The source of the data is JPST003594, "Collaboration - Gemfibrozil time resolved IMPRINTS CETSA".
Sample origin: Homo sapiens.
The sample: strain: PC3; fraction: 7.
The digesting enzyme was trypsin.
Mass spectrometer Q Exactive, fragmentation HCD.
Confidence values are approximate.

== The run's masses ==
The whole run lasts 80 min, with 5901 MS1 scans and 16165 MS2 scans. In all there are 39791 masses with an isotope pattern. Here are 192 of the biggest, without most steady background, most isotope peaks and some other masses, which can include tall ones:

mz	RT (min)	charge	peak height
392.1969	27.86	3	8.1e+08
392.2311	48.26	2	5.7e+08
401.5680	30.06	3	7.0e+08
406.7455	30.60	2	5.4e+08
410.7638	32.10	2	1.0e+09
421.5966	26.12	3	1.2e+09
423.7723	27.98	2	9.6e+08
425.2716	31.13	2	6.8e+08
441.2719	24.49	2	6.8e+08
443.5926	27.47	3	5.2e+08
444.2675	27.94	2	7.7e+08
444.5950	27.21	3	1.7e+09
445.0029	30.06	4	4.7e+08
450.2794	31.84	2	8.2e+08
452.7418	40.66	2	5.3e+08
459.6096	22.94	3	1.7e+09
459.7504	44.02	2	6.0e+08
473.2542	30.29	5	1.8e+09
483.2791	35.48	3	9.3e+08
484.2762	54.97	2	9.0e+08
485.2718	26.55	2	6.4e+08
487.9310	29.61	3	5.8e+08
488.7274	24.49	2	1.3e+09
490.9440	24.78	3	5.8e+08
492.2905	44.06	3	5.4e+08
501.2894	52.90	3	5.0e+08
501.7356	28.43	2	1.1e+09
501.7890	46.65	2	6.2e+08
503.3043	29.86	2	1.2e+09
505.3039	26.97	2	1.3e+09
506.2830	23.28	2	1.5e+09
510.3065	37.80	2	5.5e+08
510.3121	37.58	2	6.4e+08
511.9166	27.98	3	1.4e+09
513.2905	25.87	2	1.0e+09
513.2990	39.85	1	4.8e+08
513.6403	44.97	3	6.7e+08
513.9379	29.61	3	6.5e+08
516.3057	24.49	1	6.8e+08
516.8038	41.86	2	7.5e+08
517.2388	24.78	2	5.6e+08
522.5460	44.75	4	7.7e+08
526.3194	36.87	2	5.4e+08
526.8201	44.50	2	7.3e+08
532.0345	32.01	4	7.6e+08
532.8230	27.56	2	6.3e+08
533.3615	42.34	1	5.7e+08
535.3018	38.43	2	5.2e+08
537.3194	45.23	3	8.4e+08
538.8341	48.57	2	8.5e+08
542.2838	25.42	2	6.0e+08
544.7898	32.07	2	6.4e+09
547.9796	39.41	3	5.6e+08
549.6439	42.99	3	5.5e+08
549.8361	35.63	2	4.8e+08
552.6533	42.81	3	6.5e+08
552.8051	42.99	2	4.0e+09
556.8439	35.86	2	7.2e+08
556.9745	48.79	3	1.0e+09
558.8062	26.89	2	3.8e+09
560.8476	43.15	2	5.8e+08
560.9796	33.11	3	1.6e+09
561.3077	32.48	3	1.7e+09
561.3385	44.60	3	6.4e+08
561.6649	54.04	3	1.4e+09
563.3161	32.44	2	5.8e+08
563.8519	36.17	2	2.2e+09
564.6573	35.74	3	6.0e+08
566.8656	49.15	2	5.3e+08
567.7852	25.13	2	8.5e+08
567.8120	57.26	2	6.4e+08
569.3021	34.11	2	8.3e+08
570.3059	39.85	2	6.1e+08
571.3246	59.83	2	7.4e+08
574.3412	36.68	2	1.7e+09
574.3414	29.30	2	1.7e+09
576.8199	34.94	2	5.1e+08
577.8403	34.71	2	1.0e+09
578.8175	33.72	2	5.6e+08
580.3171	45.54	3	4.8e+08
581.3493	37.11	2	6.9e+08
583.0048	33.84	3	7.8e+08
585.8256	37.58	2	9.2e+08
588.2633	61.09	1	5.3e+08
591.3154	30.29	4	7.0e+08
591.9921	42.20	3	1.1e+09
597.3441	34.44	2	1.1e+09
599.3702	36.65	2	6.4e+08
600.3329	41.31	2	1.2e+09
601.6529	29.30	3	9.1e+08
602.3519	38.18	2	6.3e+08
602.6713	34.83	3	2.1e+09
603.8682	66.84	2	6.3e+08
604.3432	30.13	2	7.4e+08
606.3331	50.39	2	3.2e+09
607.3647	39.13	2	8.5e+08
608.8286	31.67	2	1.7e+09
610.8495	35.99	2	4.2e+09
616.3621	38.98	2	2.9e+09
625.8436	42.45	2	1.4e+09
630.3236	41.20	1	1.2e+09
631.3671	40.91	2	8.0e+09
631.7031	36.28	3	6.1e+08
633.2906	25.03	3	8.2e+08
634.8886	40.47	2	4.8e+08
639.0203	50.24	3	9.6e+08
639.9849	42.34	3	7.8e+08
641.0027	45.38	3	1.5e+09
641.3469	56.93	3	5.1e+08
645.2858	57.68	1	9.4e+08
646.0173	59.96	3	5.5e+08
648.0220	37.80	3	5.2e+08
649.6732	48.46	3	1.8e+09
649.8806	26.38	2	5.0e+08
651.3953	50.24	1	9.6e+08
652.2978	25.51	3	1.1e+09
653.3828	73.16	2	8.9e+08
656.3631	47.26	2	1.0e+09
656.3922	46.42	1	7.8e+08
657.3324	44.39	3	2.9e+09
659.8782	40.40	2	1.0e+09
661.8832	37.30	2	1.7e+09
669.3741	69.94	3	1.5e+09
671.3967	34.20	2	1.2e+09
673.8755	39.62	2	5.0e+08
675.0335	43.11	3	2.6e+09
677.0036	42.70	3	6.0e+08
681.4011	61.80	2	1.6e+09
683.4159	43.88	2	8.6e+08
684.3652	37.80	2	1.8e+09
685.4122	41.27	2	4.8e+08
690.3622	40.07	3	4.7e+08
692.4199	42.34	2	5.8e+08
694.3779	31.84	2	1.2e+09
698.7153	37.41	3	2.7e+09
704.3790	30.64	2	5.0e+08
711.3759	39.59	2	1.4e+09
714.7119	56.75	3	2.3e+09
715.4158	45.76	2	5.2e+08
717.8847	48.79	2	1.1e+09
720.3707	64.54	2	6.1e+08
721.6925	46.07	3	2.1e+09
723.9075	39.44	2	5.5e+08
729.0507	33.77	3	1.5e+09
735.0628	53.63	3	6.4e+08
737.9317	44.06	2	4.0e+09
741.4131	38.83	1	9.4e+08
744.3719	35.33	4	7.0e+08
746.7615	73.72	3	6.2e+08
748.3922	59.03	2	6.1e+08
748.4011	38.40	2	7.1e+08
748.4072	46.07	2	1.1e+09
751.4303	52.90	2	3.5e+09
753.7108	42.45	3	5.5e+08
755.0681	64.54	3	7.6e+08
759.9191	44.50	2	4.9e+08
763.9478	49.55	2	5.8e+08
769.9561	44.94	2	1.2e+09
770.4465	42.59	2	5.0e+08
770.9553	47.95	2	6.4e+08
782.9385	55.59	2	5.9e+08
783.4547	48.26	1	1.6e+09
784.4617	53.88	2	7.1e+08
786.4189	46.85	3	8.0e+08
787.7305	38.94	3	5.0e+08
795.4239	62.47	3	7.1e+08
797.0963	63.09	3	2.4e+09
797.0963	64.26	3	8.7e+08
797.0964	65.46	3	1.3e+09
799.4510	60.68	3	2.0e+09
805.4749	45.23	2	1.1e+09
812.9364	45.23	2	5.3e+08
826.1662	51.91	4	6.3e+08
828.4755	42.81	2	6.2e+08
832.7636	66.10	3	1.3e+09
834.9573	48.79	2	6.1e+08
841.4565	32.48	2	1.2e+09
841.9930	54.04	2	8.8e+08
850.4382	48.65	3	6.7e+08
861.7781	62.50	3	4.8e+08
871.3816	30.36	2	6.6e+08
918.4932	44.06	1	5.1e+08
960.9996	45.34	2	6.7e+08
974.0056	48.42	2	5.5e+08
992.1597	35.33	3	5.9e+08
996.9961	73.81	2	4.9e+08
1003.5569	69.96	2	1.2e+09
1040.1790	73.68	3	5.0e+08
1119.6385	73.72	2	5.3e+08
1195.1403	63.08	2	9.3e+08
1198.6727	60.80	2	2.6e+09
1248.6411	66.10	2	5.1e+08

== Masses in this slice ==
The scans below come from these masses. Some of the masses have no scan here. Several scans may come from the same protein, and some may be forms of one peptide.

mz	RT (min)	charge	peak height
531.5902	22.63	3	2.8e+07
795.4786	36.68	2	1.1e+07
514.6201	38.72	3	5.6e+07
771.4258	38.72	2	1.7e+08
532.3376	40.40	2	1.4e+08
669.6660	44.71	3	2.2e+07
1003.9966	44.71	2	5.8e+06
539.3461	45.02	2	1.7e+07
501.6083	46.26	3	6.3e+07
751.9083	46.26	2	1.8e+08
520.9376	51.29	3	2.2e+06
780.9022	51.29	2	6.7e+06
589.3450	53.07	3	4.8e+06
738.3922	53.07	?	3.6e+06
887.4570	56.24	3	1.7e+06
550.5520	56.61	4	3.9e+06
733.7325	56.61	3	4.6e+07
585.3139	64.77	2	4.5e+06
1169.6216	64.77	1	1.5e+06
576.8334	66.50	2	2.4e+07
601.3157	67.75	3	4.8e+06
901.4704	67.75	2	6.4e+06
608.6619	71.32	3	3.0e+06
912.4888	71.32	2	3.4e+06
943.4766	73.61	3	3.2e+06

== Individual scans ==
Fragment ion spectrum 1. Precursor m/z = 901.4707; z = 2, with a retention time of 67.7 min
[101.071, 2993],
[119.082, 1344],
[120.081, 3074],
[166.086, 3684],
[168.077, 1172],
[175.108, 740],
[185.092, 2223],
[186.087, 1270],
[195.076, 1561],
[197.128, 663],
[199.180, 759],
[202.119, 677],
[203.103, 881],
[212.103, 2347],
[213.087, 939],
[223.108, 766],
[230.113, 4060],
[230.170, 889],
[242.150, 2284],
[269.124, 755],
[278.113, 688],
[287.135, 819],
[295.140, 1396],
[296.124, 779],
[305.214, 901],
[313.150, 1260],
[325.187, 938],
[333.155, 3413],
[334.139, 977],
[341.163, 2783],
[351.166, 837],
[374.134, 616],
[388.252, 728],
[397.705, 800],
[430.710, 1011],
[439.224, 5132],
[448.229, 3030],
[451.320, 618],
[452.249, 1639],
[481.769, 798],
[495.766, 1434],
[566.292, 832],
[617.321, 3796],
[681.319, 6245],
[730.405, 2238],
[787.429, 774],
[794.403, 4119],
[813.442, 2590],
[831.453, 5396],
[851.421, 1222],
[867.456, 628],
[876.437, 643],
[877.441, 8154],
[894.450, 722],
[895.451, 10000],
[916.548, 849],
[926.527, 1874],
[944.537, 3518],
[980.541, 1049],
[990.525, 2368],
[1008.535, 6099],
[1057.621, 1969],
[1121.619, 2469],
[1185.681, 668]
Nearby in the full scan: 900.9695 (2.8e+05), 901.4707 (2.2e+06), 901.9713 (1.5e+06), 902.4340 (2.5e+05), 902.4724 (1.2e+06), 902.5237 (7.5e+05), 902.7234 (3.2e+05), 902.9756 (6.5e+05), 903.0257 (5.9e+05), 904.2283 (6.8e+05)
Putative peptide: [TMTpro]-M[Oxidation]NDLTIIQTTQGF - high
Explained peaks:
m/z 101.071: immonium Q
m/z 120.081: immonium F
m/z 166.086: y1
m/z 223.108: y2
m/z 269.124: int(TQG-H2O)
m/z 287.135: int(TQG)
m/z 305.214: intact tag
m/z 333.155: y3-H2O
m/z 334.139: y3-NH3
m/z 351.166: y3
m/z 452.249: b1
m/z 566.292: b2
m/z 617.321: b3-CH4SO
m/z 681.319: b3
m/z 730.405: b4-CH4SO
m/z 794.403: b4
m/z 831.453: b5-CH4SO
m/z 867.456: a5
m/z 877.441: b5-H2O
m/z 895.451: b5
m/z 944.537: b6-CH4SO
m/z 980.541: a6
m/z 990.525: b6-H2O
m/z 1008.535: b6
m/z 1057.621: b7-CH4SO
m/z 1121.619: b7
m/z 1185.681: b8-CH4SO

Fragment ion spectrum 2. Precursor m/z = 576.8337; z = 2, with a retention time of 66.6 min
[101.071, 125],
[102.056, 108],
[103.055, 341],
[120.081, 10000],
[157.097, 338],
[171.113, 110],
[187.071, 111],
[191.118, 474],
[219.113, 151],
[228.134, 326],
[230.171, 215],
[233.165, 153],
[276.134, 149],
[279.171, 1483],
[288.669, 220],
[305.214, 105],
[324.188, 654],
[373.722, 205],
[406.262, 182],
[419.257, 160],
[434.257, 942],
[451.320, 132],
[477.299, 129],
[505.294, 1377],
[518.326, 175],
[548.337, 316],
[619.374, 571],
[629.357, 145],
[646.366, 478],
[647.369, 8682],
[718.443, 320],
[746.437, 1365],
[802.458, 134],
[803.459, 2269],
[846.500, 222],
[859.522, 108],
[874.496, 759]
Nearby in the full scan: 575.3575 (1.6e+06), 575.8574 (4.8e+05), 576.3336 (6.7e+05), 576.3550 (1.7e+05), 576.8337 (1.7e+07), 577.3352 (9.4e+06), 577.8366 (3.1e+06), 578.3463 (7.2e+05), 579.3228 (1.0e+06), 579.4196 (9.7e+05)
Putative peptide: [TMTpro]-EAAAVGAFL - high
Explained peaks:
m/z 102.056: immonium E
m/z 120.081: immonium F
m/z 157.097: int(VG)
m/z 171.113: int(AV)
m/z 191.118: int(AF-CO)
m/z 219.113: int(AF)
m/z 228.134: int(AVG)
m/z 276.134: int(GAF)
m/z 279.171: y2
m/z 305.214: intact tag
m/z 406.262: a1
m/z 434.257: b1
m/z 477.299: a2
m/z 505.294: b2
m/z 548.337: a3
m/z 619.374: a4
m/z 629.357: b4-H2O
m/z 647.369: b4
m/z 718.443: a5
m/z 746.437: b5
m/z 803.459: b6
m/z 846.500: a7
m/z 874.496: b7

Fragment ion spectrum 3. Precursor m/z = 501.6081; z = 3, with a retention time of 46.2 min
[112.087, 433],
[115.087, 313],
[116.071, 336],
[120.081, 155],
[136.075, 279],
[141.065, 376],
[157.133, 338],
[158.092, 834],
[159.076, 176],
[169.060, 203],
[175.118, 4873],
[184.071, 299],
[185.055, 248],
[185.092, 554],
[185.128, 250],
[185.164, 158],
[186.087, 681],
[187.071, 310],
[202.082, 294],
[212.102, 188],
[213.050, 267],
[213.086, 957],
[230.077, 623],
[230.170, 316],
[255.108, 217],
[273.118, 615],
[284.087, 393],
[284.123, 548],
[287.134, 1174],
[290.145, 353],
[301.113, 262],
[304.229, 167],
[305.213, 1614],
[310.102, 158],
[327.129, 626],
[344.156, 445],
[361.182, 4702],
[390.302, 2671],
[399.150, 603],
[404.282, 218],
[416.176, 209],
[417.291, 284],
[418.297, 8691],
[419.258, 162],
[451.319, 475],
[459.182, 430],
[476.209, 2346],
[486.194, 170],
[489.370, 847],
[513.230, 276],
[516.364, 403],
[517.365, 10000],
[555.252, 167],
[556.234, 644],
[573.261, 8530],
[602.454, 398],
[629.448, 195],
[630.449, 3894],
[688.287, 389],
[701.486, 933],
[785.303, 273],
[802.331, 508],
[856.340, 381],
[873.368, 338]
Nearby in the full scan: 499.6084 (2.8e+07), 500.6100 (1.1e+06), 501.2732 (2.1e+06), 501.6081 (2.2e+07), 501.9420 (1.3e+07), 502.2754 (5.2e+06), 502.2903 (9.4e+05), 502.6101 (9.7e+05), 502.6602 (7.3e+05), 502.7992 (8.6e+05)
Putative peptide: [TMTpro]-IVLANDPDADR - high
Explained peaks:
m/z 112.087: immonium R-NH3
m/z 157.133: int(LA-CO)
m/z 158.092: y1-NH3
m/z 159.076: int(DA-CO)
m/z 175.118: y1
m/z 185.092: int(DP-CO)
m/z 185.128: int(LA)
m/z 186.087: int(AN)
m/z 187.071: int(DA)
m/z 202.082: int(ND-CO)
m/z 213.086: int(DP)
m/z 230.077: int(ND)
m/z 273.118: y2-NH3
m/z 284.123: int(PDA)
m/z 287.134: y5++
m/z 290.145: y2
m/z 301.113: int(AND)
m/z 305.213: intact tag
m/z 327.129: int(NDP)
m/z 344.156: y3-NH3
m/z 361.182: y3
m/z 390.302: a1
m/z 399.150: int(DPDA)
m/z 418.297: b1
m/z 459.182: y4-NH3
m/z 476.209: y4
m/z 489.370: a2
m/z 517.365: b2
m/z 555.252: y5-H2O
m/z 556.234: y5-NH3
m/z 573.261: y5
m/z 602.454: a3
m/z 630.449: b3
m/z 688.287: y6
m/z 701.486: b4
m/z 785.303: y7-NH3
m/z 802.331: y7
m/z 856.340: y8-NH3
m/z 873.368: y8

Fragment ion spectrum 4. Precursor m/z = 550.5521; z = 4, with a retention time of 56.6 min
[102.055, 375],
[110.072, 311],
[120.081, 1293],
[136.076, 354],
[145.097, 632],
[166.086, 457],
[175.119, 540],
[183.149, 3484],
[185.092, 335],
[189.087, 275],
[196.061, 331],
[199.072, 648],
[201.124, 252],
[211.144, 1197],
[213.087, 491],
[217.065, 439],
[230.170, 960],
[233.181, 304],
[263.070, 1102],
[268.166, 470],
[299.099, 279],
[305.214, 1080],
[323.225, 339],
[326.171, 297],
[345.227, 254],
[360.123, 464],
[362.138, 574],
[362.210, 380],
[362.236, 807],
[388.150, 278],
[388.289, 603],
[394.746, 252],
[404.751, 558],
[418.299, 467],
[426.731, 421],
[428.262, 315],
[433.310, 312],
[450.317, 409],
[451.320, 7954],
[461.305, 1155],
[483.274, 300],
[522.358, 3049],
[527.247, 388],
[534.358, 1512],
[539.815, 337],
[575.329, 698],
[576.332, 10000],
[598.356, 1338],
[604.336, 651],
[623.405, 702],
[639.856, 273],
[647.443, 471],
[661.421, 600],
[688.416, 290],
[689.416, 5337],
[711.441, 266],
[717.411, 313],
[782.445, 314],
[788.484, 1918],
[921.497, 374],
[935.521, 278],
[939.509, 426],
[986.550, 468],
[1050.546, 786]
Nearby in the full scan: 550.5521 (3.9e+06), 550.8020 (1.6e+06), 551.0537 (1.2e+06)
Putative peptide: [TMTpro]-GVDIVM[Oxidation]DPLGGSDTAK[TMTpro] - high
Explained peaks:
m/z 183.149: int(PL-CO)
m/z 185.092: int(DP-CO)
m/z 211.144: int(PL)
m/z 213.087: int(DP)
m/z 263.070: int(M[Oxidation]D)
m/z 268.166: int(PLG)
m/z 305.214: intact tag
m/z 326.171: int(DPL)
m/z 360.123: int(M[Oxidation]DP)
m/z 362.138: int(VM[Oxidation]D)
m/z 362.236: b1
m/z 433.310: a2
m/z 451.320: y1
m/z 461.305: b2
m/z 522.358: y2
m/z 527.247: int(PLGGSD)
m/z 575.329: y9++
m/z 576.332: b3
m/z 623.405: y3
m/z 661.421: a4
m/z 689.416: b4
m/z 788.484: b5
m/z 921.497: y7-H2O
m/z 935.521: b6
m/z 939.509: y7
m/z 986.550: b7-CH4SO
m/z 1050.546: b7

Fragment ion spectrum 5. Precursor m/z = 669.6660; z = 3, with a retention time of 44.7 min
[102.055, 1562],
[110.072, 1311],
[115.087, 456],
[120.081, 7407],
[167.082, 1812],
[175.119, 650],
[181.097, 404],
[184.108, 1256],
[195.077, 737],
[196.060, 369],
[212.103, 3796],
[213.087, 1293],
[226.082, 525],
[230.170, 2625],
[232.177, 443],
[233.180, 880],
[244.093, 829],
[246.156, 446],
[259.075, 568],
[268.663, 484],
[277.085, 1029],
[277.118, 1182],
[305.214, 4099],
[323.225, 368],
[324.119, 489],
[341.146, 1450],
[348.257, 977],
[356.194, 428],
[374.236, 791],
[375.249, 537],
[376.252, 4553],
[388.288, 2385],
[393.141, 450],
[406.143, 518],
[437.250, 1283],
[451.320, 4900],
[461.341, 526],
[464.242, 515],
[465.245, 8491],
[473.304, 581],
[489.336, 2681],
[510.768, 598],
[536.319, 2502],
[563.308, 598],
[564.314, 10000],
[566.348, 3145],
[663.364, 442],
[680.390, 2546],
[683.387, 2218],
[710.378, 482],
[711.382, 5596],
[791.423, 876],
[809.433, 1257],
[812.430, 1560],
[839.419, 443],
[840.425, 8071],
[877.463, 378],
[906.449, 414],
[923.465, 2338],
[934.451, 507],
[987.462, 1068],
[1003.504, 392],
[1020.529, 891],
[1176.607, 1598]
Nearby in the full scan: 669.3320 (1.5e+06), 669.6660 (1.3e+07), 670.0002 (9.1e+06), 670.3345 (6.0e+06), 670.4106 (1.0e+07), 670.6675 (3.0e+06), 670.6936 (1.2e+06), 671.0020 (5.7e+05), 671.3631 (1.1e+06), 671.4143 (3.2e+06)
Putative peptide: [TMTpro]-C[Carbamidomethyl]VFEM[Oxidation]PNENDK[TMTpro] - high
Explained peaks:
m/z 102.055: immonium E
m/z 120.081: immonium F
m/z 184.108: int(PN-CO)
m/z 212.103: int(PN)
m/z 226.082: int(NE-H2O)
m/z 244.093: int(NE)
m/z 259.075: int(EM[Oxidation]-H2O)
m/z 277.085: int(EM[Oxidation])
m/z 277.118: int(FE)
m/z 305.214: intact tag
m/z 341.146: int(PNE)
m/z 437.250: a1
m/z 451.320: y1
m/z 465.245: b1
m/z 510.768: y6++
m/z 536.319: a2
m/z 564.314: b2
m/z 566.348: y2
m/z 663.364: y3-NH3
m/z 680.390: y3
m/z 683.387: a3
m/z 711.382: b3
m/z 791.423: y4-H2O
m/z 809.433: y4
m/z 812.430: a4
m/z 840.425: b4
m/z 906.449: y5-NH3
m/z 923.465: b5-CH4SO
m/z 987.462: b5
m/z 1003.504: y6-NH3
m/z 1020.529: y6

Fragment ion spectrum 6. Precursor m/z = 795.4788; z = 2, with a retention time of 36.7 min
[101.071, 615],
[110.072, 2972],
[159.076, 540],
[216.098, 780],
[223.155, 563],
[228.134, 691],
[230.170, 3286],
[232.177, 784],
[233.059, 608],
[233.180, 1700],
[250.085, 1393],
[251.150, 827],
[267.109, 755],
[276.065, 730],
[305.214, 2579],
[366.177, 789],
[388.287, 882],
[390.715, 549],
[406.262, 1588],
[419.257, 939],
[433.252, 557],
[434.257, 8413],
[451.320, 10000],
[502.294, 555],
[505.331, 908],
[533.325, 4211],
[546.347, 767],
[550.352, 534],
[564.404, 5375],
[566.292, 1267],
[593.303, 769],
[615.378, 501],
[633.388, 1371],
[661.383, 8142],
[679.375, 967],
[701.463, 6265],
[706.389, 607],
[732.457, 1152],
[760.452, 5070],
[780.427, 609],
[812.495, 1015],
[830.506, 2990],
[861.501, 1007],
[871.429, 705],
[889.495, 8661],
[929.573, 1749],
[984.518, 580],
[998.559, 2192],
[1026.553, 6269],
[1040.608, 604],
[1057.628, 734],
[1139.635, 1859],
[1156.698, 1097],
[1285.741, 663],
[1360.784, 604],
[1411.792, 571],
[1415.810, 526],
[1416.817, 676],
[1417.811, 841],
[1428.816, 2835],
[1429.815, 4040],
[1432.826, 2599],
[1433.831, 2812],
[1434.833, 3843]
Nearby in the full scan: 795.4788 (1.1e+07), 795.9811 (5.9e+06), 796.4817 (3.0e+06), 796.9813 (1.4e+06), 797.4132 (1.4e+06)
Putative peptide: [TMTpro]-EVQVEHIK[TMTpro] - high
Explained peaks:
m/z 101.071: immonium Q
m/z 110.072: immonium H
m/z 223.155: int(HI-CO)
m/z 228.134: int(VQ)
m/z 251.150: int(HI)
m/z 267.109: int(EH)
m/z 305.214: intact tag
m/z 366.177: int(VEH)
m/z 406.262: a1
m/z 434.257: b1
m/z 451.320: y1
m/z 505.331: a2
m/z 533.325: b2
m/z 564.404: y2
m/z 633.388: a3
m/z 661.383: b3
m/z 701.463: y3
m/z 732.457: a4
m/z 760.452: b4
m/z 812.495: y4-H2O
m/z 830.506: y4
m/z 861.501: a5
m/z 889.495: b5
m/z 929.573: y5
m/z 998.559: a6
m/z 1026.553: b6
m/z 1040.608: y6-NH3
m/z 1057.628: y6
m/z 1139.635: b7
m/z 1156.698: y7

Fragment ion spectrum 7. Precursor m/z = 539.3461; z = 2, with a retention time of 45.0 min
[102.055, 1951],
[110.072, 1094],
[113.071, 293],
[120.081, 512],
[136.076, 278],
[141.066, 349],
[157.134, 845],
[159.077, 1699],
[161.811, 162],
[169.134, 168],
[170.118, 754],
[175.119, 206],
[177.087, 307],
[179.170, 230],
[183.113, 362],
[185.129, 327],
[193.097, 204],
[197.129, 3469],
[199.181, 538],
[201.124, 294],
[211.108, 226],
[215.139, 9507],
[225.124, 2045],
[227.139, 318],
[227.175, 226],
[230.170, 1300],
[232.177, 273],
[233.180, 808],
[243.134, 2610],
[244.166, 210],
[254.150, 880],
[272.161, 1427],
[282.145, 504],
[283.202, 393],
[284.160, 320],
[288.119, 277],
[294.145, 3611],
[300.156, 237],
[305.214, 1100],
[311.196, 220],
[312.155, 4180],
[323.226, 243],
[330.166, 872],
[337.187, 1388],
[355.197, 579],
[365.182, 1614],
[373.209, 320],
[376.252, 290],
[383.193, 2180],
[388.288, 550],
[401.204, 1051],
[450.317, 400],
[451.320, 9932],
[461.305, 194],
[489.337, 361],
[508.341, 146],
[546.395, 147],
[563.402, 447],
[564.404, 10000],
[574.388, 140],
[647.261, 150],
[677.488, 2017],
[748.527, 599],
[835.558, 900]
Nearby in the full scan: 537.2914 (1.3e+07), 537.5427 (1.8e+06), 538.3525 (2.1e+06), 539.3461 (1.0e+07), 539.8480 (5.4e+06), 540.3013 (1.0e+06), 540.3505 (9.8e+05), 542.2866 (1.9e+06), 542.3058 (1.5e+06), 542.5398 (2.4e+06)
Putative peptide: EISAILK[TMTpro] - low or ELSAILK[TMTpro] - low
These differ only by I and L, which have the same mass.
Explained peaks for the leading candidate:
m/z 102.055: a1
m/z 141.066: int(SA-H2O)
m/z 157.134: int(AI-CO)
m/z 159.077: int(SA)
m/z 183.113: int(IS-H2O)
m/z 185.129: int(AI)
m/z 199.181: int(IL-CO)
m/z 201.124: int(IS)
m/z 215.139: a2
m/z 225.124: b2-H2O
m/z 227.175: int(IL)
m/z 243.134: b2
m/z 254.150: int(ISA-H2O)
m/z 272.161: int(ISA)
m/z 305.214: intact tag
m/z 312.155: b3-H2O
m/z 330.166: b3
m/z 373.209: a4
m/z 383.193: b4-H2O
m/z 401.204: b4
m/z 451.320: y1
m/z 546.395: y2-H2O
m/z 564.404: y2
m/z 677.488: y3
m/z 748.527: y4
m/z 835.558: y5

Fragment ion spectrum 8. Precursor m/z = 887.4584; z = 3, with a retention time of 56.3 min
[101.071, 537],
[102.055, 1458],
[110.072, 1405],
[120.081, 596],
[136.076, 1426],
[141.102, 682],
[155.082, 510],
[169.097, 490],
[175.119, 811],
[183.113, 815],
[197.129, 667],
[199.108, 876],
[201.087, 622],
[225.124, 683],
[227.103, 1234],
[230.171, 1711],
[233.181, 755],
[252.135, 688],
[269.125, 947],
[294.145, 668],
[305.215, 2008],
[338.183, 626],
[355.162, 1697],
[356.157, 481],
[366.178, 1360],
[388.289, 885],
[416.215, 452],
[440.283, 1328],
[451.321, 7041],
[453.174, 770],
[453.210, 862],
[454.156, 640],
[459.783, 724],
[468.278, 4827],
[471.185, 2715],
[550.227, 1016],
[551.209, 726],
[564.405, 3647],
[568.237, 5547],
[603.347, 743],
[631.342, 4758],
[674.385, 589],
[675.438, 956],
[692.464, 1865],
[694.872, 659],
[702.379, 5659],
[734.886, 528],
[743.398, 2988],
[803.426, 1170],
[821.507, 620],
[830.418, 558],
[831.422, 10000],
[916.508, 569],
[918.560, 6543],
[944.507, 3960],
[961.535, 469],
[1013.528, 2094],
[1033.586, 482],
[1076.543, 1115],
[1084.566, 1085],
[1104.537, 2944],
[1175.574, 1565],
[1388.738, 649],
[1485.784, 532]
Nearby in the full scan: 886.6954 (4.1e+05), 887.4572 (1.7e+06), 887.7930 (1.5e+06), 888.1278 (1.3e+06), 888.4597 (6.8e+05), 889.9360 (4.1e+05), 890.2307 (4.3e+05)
Putative peptide: [TMTpro]-YYAELC[Carbamidomethyl]APPGNSDPEQLK[TMTpro] - high
Explained peaks:
m/z 101.071: immonium Q
m/z 102.055: immonium E
m/z 136.076: immonium Y
m/z 141.102: int(AP-CO)
m/z 155.082: int(PG)
m/z 169.097: int(AP)
m/z 199.108: int(PE-CO)
m/z 201.087: int(AE)
m/z 227.103: int(PE)
m/z 252.135: int(PPG)
m/z 269.125: int(PGN)
m/z 305.215: intact tag
m/z 355.162: int(PEQ)
m/z 356.157: int(PGNS)
m/z 366.178: int(PPGN)
m/z 440.283: a1
m/z 451.321: y1
m/z 453.210: int(PPGNS)
m/z 459.783: y5++
m/z 468.278: b1
m/z 471.185: int(PGNSD)
m/z 564.405: y2
m/z 568.237: int(PPGNSD)
m/z 603.347: a2
m/z 631.342: b2
m/z 674.385: a3
m/z 675.438: y3-NH3
m/z 692.464: y3
m/z 694.872: y10++
m/z 702.379: b3
m/z 734.886: y11-NH3++
m/z 743.398: y11++
m/z 803.426: a4
m/z 821.507: y4
m/z 831.422: b4
m/z 916.508: a5
m/z 918.560: y5
m/z 944.507: b5
m/z 1033.586: y6
m/z 1076.543: a6
m/z 1104.537: b6
m/z 1175.574: b7
m/z 1388.738: y10
m/z 1485.784: y11

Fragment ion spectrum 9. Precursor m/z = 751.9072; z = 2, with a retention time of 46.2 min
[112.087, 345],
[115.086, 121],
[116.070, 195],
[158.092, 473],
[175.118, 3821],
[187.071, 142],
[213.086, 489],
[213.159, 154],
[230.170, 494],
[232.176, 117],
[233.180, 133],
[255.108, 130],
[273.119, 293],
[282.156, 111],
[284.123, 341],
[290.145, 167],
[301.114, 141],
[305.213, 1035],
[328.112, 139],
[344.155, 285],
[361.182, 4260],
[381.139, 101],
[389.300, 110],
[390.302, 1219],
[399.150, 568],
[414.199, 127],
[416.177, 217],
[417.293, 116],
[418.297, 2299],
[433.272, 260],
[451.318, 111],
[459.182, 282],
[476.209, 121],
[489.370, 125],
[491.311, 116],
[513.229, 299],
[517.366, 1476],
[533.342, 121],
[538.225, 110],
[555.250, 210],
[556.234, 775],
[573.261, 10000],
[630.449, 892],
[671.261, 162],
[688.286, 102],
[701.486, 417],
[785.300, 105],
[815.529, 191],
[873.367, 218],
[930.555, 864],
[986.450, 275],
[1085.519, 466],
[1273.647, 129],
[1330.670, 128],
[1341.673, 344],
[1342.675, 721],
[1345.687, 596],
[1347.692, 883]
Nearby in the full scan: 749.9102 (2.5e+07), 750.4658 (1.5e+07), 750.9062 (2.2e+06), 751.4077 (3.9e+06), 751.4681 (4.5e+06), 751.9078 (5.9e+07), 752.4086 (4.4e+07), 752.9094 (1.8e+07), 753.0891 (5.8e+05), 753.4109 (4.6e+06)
The same neutral mass as scan 3, at another charge and at about the same time. Recurring here: scan 3's b4, y1, y2, y3, y4, y5, y6 and y8.
Putative peptide: [TMTpro]-IVLANDPDADR - high
Explained peaks:
m/z 112.087: immonium R-NH3
m/z 158.092: y1-NH3
m/z 175.118: y1
m/z 187.071: int(DA)
m/z 213.086: int(DP)
m/z 213.159: int(VL)
m/z 273.119: y2-NH3
m/z 284.123: int(PDA)
m/z 290.145: y2
m/z 301.114: int(AND)
m/z 305.213: intact tag
m/z 328.112: int(DPD)
m/z 344.155: y3-NH3
m/z 361.182: y3
m/z 390.302: a1
m/z 399.150: int(DPDA)
m/z 414.199: int(LAND)
m/z 418.297: b1
m/z 459.182: y4-NH3
m/z 476.209: y4
m/z 489.370: a2
m/z 517.366: b2
m/z 555.250: y5-H2O
m/z 556.234: y5-NH3
m/z 573.261: y5
m/z 630.449: b3
m/z 671.261: y6-NH3
m/z 688.286: y6
m/z 701.486: b4
m/z 785.300: y7-NH3
m/z 815.529: b5
m/z 873.367: y8
m/z 930.555: b6
m/z 986.450: y9
m/z 1085.519: y10

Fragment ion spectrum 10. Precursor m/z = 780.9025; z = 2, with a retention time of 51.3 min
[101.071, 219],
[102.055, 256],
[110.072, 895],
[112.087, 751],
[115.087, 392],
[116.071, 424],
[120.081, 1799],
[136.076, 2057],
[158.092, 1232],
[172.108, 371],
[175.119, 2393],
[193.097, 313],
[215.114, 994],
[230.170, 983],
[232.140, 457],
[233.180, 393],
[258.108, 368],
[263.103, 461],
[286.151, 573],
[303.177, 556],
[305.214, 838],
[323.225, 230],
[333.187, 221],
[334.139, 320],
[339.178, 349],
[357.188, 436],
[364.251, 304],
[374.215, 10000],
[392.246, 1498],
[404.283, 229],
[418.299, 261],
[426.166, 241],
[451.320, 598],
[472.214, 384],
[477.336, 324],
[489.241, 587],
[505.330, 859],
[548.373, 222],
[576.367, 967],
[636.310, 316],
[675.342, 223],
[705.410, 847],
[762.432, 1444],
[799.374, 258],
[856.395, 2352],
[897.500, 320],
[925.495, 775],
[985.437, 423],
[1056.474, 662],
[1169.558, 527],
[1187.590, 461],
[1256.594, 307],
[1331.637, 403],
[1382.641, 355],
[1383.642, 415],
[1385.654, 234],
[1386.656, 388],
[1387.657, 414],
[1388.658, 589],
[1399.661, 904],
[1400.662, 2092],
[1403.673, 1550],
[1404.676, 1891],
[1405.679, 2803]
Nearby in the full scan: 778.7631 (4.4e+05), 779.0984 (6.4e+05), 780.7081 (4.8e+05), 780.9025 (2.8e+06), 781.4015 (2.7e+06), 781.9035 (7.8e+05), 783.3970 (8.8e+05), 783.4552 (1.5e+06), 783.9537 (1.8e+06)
Putative peptide: [TMTpro]-SLAEGYFDAAGR - high
Explained peaks:
m/z 102.055: immonium E
m/z 112.087: immonium R-NH3
m/z 120.081: immonium F
m/z 136.076: immonium Y
m/z 158.092: y1-NH3
m/z 175.119: y1
m/z 215.114: y2-NH3
m/z 232.140: y2
m/z 258.108: int(AEG)
m/z 263.103: int(FD)
m/z 286.151: y3-NH3
m/z 303.177: y3
m/z 305.214: intact tag
m/z 334.139: int(FDA)
m/z 357.188: y4-NH3
m/z 364.251: a1
m/z 374.215: y4
m/z 392.246: b1
m/z 426.166: int(YFD)
m/z 472.214: y5-NH3
m/z 477.336: a2
m/z 489.241: y5
m/z 505.330: b2
m/z 548.373: a3
m/z 576.367: b3
m/z 636.310: y6
m/z 705.410: b4
m/z 762.432: b5
m/z 799.374: y7
m/z 856.395: y8
m/z 897.500: a6
m/z 925.495: b6
m/z 985.437: y9
m/z 1056.474: y10
m/z 1169.558: y11
m/z 1187.590: b8

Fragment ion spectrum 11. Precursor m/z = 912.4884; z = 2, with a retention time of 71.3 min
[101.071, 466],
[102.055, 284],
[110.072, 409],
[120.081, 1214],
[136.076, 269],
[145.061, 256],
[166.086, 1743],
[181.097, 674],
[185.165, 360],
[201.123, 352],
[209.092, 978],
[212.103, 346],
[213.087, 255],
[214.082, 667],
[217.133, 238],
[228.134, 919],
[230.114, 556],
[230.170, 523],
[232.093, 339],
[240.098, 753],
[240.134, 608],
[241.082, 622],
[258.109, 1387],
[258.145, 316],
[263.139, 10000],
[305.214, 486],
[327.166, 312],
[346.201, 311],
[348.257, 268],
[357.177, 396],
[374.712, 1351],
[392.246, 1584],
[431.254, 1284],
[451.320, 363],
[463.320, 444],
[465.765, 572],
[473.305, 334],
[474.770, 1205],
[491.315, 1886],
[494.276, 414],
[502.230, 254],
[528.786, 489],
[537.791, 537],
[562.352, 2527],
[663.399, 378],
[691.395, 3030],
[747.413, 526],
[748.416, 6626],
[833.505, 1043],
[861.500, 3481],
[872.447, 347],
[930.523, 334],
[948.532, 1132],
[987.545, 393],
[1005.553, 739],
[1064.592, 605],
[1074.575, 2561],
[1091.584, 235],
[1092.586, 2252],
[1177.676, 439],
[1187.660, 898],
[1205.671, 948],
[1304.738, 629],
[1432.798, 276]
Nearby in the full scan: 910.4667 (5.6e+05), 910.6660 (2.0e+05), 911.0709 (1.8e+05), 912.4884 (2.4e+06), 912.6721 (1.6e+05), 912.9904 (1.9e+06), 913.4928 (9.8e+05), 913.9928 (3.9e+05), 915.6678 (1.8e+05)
Putative peptide: [TMTpro]-SVAEGLSGSLVQEPF - high
Explained peaks:
m/z 101.071: immonium Q
m/z 102.055: immonium E
m/z 120.081: immonium F
m/z 145.061: int(SG)
m/z 166.086: y1
m/z 201.123: int(LS)
m/z 214.082: int(SGS-H2O)
m/z 228.134: int(VQ)
m/z 230.114: int(QE-CO)
m/z 232.093: int(SGS)
m/z 240.098: int(QE-H2O)
m/z 240.134: int(GLS-H2O)
m/z 258.109: int(QE)
m/z 258.145: int(GLS)
m/z 263.139: y2
m/z 305.214: intact tag
m/z 357.177: int(VQE)
m/z 392.246: b1
m/z 463.320: a2
m/z 473.305: b2-H2O
m/z 491.315: b2
m/z 502.230: y4-H2O
m/z 562.352: b3
m/z 663.399: a4
m/z 691.395: b4
m/z 748.416: b5
m/z 833.505: a6
m/z 861.500: b6
m/z 930.523: b7-H2O
m/z 948.532: b7
m/z 987.545: b8-H2O
m/z 1005.553: b8
m/z 1064.592: a9
m/z 1074.575: b9-H2O
m/z 1092.586: b9
m/z 1177.676: a10
m/z 1187.660: b10-H2O
m/z 1205.671: b10
m/z 1304.738: b11
m/z 1432.798: b12

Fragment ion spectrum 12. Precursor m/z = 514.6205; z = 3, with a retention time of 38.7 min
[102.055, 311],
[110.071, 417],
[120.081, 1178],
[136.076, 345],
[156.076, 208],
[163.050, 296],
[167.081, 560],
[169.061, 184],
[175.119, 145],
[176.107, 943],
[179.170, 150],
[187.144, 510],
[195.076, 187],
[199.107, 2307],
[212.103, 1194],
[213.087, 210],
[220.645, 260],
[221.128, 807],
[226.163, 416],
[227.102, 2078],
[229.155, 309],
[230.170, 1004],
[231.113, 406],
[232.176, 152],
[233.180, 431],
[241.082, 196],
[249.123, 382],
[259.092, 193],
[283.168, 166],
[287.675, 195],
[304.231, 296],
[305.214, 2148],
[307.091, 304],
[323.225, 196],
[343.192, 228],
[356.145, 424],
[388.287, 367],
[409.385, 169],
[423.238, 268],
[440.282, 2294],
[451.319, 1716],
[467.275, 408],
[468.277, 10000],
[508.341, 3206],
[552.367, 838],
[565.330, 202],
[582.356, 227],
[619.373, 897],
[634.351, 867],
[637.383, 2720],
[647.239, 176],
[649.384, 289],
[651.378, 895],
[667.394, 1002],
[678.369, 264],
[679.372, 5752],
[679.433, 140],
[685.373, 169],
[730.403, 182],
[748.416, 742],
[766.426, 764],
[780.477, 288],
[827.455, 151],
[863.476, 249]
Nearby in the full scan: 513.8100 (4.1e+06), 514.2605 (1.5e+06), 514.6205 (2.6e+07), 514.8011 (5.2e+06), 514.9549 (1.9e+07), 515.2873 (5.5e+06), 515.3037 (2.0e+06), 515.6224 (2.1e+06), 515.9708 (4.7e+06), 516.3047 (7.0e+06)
Putative peptide: [TMTpro]-YPNPEEGK[TMTpro] - high
Explained peaks:
m/z 102.055: immonium E
m/z 136.076: immonium Y
m/z 199.107: int(PE-CO)
m/z 212.103: int(PN)
m/z 226.163: y1++
m/z 227.102: int(PE)
m/z 241.082: int(EE-H2O)
m/z 259.092: int(EE)
m/z 305.214: intact tag
m/z 356.145: int(PEE)
m/z 423.238: y5-H2O++
m/z 440.282: a1
m/z 451.319: y1
m/z 468.277: b1
m/z 508.341: y2
m/z 565.330: b2
m/z 619.373: y3-H2O
m/z 637.383: y3
m/z 651.378: a3
m/z 679.372: b3
m/z 748.416: y4-H2O
m/z 766.426: y4
m/z 863.476: y5

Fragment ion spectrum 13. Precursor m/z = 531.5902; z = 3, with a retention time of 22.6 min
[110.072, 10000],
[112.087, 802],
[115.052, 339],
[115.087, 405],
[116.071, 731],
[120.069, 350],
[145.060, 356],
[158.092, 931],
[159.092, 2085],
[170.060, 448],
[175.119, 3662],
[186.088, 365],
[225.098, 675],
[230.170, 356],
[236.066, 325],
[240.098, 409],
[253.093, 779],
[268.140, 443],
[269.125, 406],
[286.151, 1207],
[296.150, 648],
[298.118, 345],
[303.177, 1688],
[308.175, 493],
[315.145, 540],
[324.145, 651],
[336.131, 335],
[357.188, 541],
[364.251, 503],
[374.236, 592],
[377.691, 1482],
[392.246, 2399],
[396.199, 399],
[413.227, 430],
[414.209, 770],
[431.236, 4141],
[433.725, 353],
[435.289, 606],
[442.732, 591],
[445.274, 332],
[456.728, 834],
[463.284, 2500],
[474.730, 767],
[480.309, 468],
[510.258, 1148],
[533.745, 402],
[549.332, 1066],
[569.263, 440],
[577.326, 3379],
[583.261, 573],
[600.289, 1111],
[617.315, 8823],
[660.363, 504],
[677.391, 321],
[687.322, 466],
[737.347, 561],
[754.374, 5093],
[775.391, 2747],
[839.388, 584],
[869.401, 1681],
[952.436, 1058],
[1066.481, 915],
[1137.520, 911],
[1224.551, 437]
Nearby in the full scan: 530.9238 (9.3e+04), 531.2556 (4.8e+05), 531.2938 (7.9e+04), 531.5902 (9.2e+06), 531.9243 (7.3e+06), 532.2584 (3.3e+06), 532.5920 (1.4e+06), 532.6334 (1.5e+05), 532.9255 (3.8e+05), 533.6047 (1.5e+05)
Putative peptide: [TMTpro]-SANM[Oxidation]DHWQQR - high
Explained peaks:
m/z 110.072: immonium H
m/z 112.087: immonium R-NH3
m/z 158.092: y1-NH3
m/z 159.092: immonium W
m/z 175.119: y1
m/z 186.088: int(AN)
m/z 225.098: int(DH-CO)
m/z 253.093: int(DH)
m/z 286.151: y2-NH3
m/z 296.150: int(HW-CO)
m/z 303.177: y2
m/z 315.145: int(WQ)
m/z 324.145: int(HW)
m/z 364.251: a1
m/z 377.691: y5++
m/z 392.246: b1
m/z 413.227: y3-H2O
m/z 414.209: y3-NH3
m/z 431.236: y3
m/z 435.289: a2
m/z 445.274: b2-H2O
m/z 463.284: b2
m/z 510.258: prec-CH4SO+++
m/z 549.332: a3
m/z 577.326: b3
m/z 600.289: y4-NH3
m/z 617.315: y4
m/z 660.363: b4-CH4SO
m/z 737.347: y5-NH3
m/z 754.374: y5
m/z 775.391: b5-CH4SO
m/z 839.388: b5
m/z 869.401: y6
m/z 952.436: y7-CH4SO
m/z 1066.481: y8-CH4SO
m/z 1137.520: y9-CH4SO

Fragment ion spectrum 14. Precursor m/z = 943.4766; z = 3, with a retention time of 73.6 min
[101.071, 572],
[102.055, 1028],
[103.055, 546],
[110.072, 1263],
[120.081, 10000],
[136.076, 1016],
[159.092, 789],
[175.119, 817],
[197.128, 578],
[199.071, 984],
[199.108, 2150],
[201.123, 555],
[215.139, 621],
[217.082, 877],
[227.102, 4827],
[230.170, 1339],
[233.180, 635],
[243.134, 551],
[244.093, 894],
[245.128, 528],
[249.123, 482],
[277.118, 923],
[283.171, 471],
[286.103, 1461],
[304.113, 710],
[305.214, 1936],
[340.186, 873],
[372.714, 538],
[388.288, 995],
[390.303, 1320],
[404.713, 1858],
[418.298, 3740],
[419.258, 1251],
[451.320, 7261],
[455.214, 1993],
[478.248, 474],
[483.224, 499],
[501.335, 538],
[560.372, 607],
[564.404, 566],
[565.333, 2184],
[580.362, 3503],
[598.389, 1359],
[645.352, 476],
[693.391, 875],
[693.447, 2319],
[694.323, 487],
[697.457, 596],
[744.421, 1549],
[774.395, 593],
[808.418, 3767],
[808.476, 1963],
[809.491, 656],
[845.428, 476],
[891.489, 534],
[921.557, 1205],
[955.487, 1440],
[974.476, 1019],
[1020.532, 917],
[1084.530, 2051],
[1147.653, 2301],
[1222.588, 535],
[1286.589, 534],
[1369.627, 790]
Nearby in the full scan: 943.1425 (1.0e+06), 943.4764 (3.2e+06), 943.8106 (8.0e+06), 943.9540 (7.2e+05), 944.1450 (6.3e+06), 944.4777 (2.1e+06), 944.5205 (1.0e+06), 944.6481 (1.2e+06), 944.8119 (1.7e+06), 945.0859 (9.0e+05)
Putative peptide: [TMTpro]-IM[Oxidation]QDFESDTFFPEIDLEK[TMTpro] - high
Explained peaks:
m/z 101.071: immonium Q
m/z 102.055: immonium E
m/z 120.081: immonium F
m/z 199.071: int(ES-H2O)
m/z 199.108: int(PE-CO)
m/z 215.139: int(EI-CO)
m/z 217.082: int(ES)
m/z 227.102: int(PE)
m/z 243.134: int(EI)
m/z 244.093: int(QD)
m/z 245.128: int(FP)
m/z 249.123: int(TF)
m/z 277.118: int(FE)
m/z 286.103: int(SDT-H2O)
m/z 304.113: int(SDT)
m/z 305.214: intact tag
m/z 340.186: int(PEI)
m/z 390.303: a1
m/z 418.298: b1
m/z 451.320: y1
m/z 455.214: int(PEID)
m/z 501.335: b2-CH4SO
m/z 565.333: b2
m/z 580.362: y2
m/z 693.391: b3
m/z 693.447: y3
m/z 744.421: b4-CH4SO
m/z 808.418: b4
m/z 808.476: y4
m/z 891.489: b5-CH4SO
m/z 921.557: y5
m/z 955.487: b5
m/z 1020.532: b6-CH4SO
m/z 1084.530: b6
m/z 1147.653: y7
m/z 1222.588: b8-CH4SO
m/z 1286.589: b8
m/z 1369.627: b9-H2O

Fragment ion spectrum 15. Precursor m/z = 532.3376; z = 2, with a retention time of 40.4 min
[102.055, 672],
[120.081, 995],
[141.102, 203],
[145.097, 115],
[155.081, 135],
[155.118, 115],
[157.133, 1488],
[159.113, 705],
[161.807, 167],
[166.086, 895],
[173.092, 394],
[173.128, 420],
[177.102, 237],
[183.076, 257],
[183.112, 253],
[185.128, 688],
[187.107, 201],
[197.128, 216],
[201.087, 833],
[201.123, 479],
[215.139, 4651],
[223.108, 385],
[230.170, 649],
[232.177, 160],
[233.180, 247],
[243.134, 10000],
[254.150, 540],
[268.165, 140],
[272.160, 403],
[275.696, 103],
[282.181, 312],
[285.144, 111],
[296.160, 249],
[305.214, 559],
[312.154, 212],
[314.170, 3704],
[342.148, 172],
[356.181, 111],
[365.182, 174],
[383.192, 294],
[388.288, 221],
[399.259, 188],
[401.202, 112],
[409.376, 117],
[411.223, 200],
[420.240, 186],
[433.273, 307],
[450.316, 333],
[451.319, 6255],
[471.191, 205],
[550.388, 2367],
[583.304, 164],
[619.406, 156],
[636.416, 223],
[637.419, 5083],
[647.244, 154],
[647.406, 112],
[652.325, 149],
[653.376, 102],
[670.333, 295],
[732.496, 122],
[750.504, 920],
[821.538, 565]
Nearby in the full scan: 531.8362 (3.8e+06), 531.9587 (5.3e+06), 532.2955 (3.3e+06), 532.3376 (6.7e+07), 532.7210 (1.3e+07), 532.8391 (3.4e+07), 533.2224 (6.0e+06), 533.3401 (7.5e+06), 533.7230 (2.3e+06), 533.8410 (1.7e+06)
Putative peptide: LEALSVK[TMTpro] - high
Explained peaks:
m/z 102.055: immonium E
m/z 157.133: int(AL-CO)
m/z 159.113: int(SV-CO)
m/z 173.092: int(EA-CO)
m/z 173.128: int(LS-CO)
m/z 183.076: int(EA-H2O)
m/z 183.112: int(LS-H2O)
m/z 185.128: int(AL)
m/z 187.107: int(SV)
m/z 201.087: int(EA)
m/z 201.123: int(LS)
m/z 215.139: a2
m/z 243.134: b2
m/z 254.150: int(ALS-H2O)
m/z 272.160: int(ALS)
m/z 296.160: b3-H2O
m/z 305.214: intact tag
m/z 314.170: b3
m/z 401.202: int(EALS)
m/z 451.319: y1
m/z 550.388: y2
m/z 619.406: y3-H2O
m/z 637.419: y3
m/z 732.496: y4-H2O
m/z 750.504: y4
m/z 821.538: y5

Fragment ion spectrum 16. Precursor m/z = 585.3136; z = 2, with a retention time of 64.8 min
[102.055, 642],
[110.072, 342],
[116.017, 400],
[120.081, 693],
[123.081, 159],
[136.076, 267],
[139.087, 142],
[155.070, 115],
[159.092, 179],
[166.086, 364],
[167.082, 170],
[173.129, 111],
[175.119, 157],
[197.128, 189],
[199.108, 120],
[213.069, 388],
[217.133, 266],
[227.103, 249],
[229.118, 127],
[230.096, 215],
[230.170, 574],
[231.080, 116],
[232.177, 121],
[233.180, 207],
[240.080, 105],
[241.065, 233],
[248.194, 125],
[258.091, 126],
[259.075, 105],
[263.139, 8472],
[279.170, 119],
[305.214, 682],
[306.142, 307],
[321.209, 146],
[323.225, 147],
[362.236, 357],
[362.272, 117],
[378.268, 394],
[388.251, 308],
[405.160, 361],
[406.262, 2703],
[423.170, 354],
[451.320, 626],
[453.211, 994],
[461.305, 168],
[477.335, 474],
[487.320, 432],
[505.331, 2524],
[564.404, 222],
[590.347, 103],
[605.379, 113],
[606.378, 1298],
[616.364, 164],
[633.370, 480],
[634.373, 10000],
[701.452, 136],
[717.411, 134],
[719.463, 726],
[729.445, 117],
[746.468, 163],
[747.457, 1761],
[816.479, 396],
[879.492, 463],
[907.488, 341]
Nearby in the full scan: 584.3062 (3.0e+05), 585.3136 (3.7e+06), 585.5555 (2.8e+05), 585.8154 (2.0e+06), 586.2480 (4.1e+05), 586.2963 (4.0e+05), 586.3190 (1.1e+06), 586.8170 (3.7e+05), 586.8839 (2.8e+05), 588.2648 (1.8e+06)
Putative peptide: [TMTpro]-TVEIC[Carbamidomethyl]PF - high
Explained peaks:
m/z 102.055: immonium E
m/z 120.081: immonium F
m/z 166.086: y1
m/z 229.118: int(VE)
m/z 230.096: int(C[Carbamidomethyl]P-CO)
m/z 258.091: int(C[Carbamidomethyl]P)
m/z 263.139: y2
m/z 305.214: intact tag
m/z 378.268: a1
m/z 405.160: y3-H2O
m/z 406.262: b1
m/z 423.170: y3
m/z 477.335: a2
m/z 487.320: b2-H2O
m/z 505.331: b2
m/z 606.378: a3
m/z 616.364: b3-H2O
m/z 634.373: b3
m/z 719.463: a4
m/z 729.445: b4-H2O
m/z 747.457: b4
m/z 879.492: a5
m/z 907.488: b5

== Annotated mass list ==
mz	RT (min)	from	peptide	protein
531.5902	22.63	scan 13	[TMTpro]-SANM[Oxidation]DHWQQR	MAT2B
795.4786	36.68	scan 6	[TMTpro]-EVQVEHIK[TMTpro]	CMBL
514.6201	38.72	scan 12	[TMTpro]-YPNPEEGK[TMTpro]	PGM2
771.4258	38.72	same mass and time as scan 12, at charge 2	[TMTpro]-YPNPEEGK[TMTpro]	PGM2
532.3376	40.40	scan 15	LEALSVK[TMTpro]	PKIB (or a close relative)
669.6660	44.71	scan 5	[TMTpro]-C[Carbamidomethyl]VFEM[Oxidation]PNENDK[TMTpro]	VAPA
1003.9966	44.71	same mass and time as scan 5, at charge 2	[TMTpro]-C[Carbamidomethyl]VFEM[Oxidation]PNENDK[TMTpro]	VAPA
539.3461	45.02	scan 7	EISAILK[TMTpro] (I or L uncertain)	CMBL (or a close relative)
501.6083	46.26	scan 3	[TMTpro]-IVLANDPDADR	PGM2
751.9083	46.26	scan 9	[TMTpro]-IVLANDPDADR	PGM2
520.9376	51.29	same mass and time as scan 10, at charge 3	[TMTpro]-SLAEGYFDAAGR	LANCL1
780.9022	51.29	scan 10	[TMTpro]-SLAEGYFDAAGR	LANCL1
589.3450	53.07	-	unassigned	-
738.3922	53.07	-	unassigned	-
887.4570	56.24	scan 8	[TMTpro]-YYAELC[Carbamidomethyl]APPGNSDPEQLK[TMTpro]	PGM2
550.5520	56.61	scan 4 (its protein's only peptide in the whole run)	[TMTpro]-GVDIVM[Oxidation]DPLGGSDTAK[TMTpro]	VAT1 (rests on one peptide)
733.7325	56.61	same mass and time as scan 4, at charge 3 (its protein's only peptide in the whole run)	[TMTpro]-GVDIVM[Oxidation]DPLGGSDTAK[TMTpro]	VAT1 (rests on one peptide)
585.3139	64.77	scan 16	[TMTpro]-TVEIC[Carbamidomethyl]PF	TPX2
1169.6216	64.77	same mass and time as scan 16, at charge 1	[TMTpro]-TVEIC[Carbamidomethyl]PF	TPX2
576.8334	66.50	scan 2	[TMTpro]-EAAAVGAFL	MAT2B
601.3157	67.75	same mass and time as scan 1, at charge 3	[TMTpro]-M[Oxidation]NDLTIIQTTQGF	PGM2
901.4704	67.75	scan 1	[TMTpro]-M[Oxidation]NDLTIIQTTQGF	PGM2
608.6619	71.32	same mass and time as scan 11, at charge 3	[TMTpro]-SVAEGLSGSLVQEPF	TPX2
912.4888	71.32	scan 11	[TMTpro]-SVAEGLSGSLVQEPF	TPX2
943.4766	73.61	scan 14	[TMTpro]-IM[Oxidation]QDFESDTFFPEIDLEK[TMTpro]	DHFR

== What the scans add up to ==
- Scans 1, 3, 8, 9 and 12: 4 peptides of Phosphopentomutase (PGM2, Q96G03). These scans cover residues 73-85, 293-300, 317-327 and 568-585 of its 612 residues.
- Scans 2 and 13: 2 peptides of Methionine adenosyltransferase 2 subunit beta (MAT2B, Q9NZL9). These scans cover residues 123-131 and 210-219 of its 334 residues.
- Scans 6 and 7: 2 peptides of Carboxymethylenebutenolidase homolog (CMBL, Q96DG6). These scans cover residues 24-31 and 109-115 of its 245 residues. 1 of the peptides could also come from a close relative.
- Scans 11 and 16: 2 peptides of Targeting protein for Xklp2 (TPX2, Q9ULW0). These scans cover residues 532-538 and 646-660 of its 747 residues.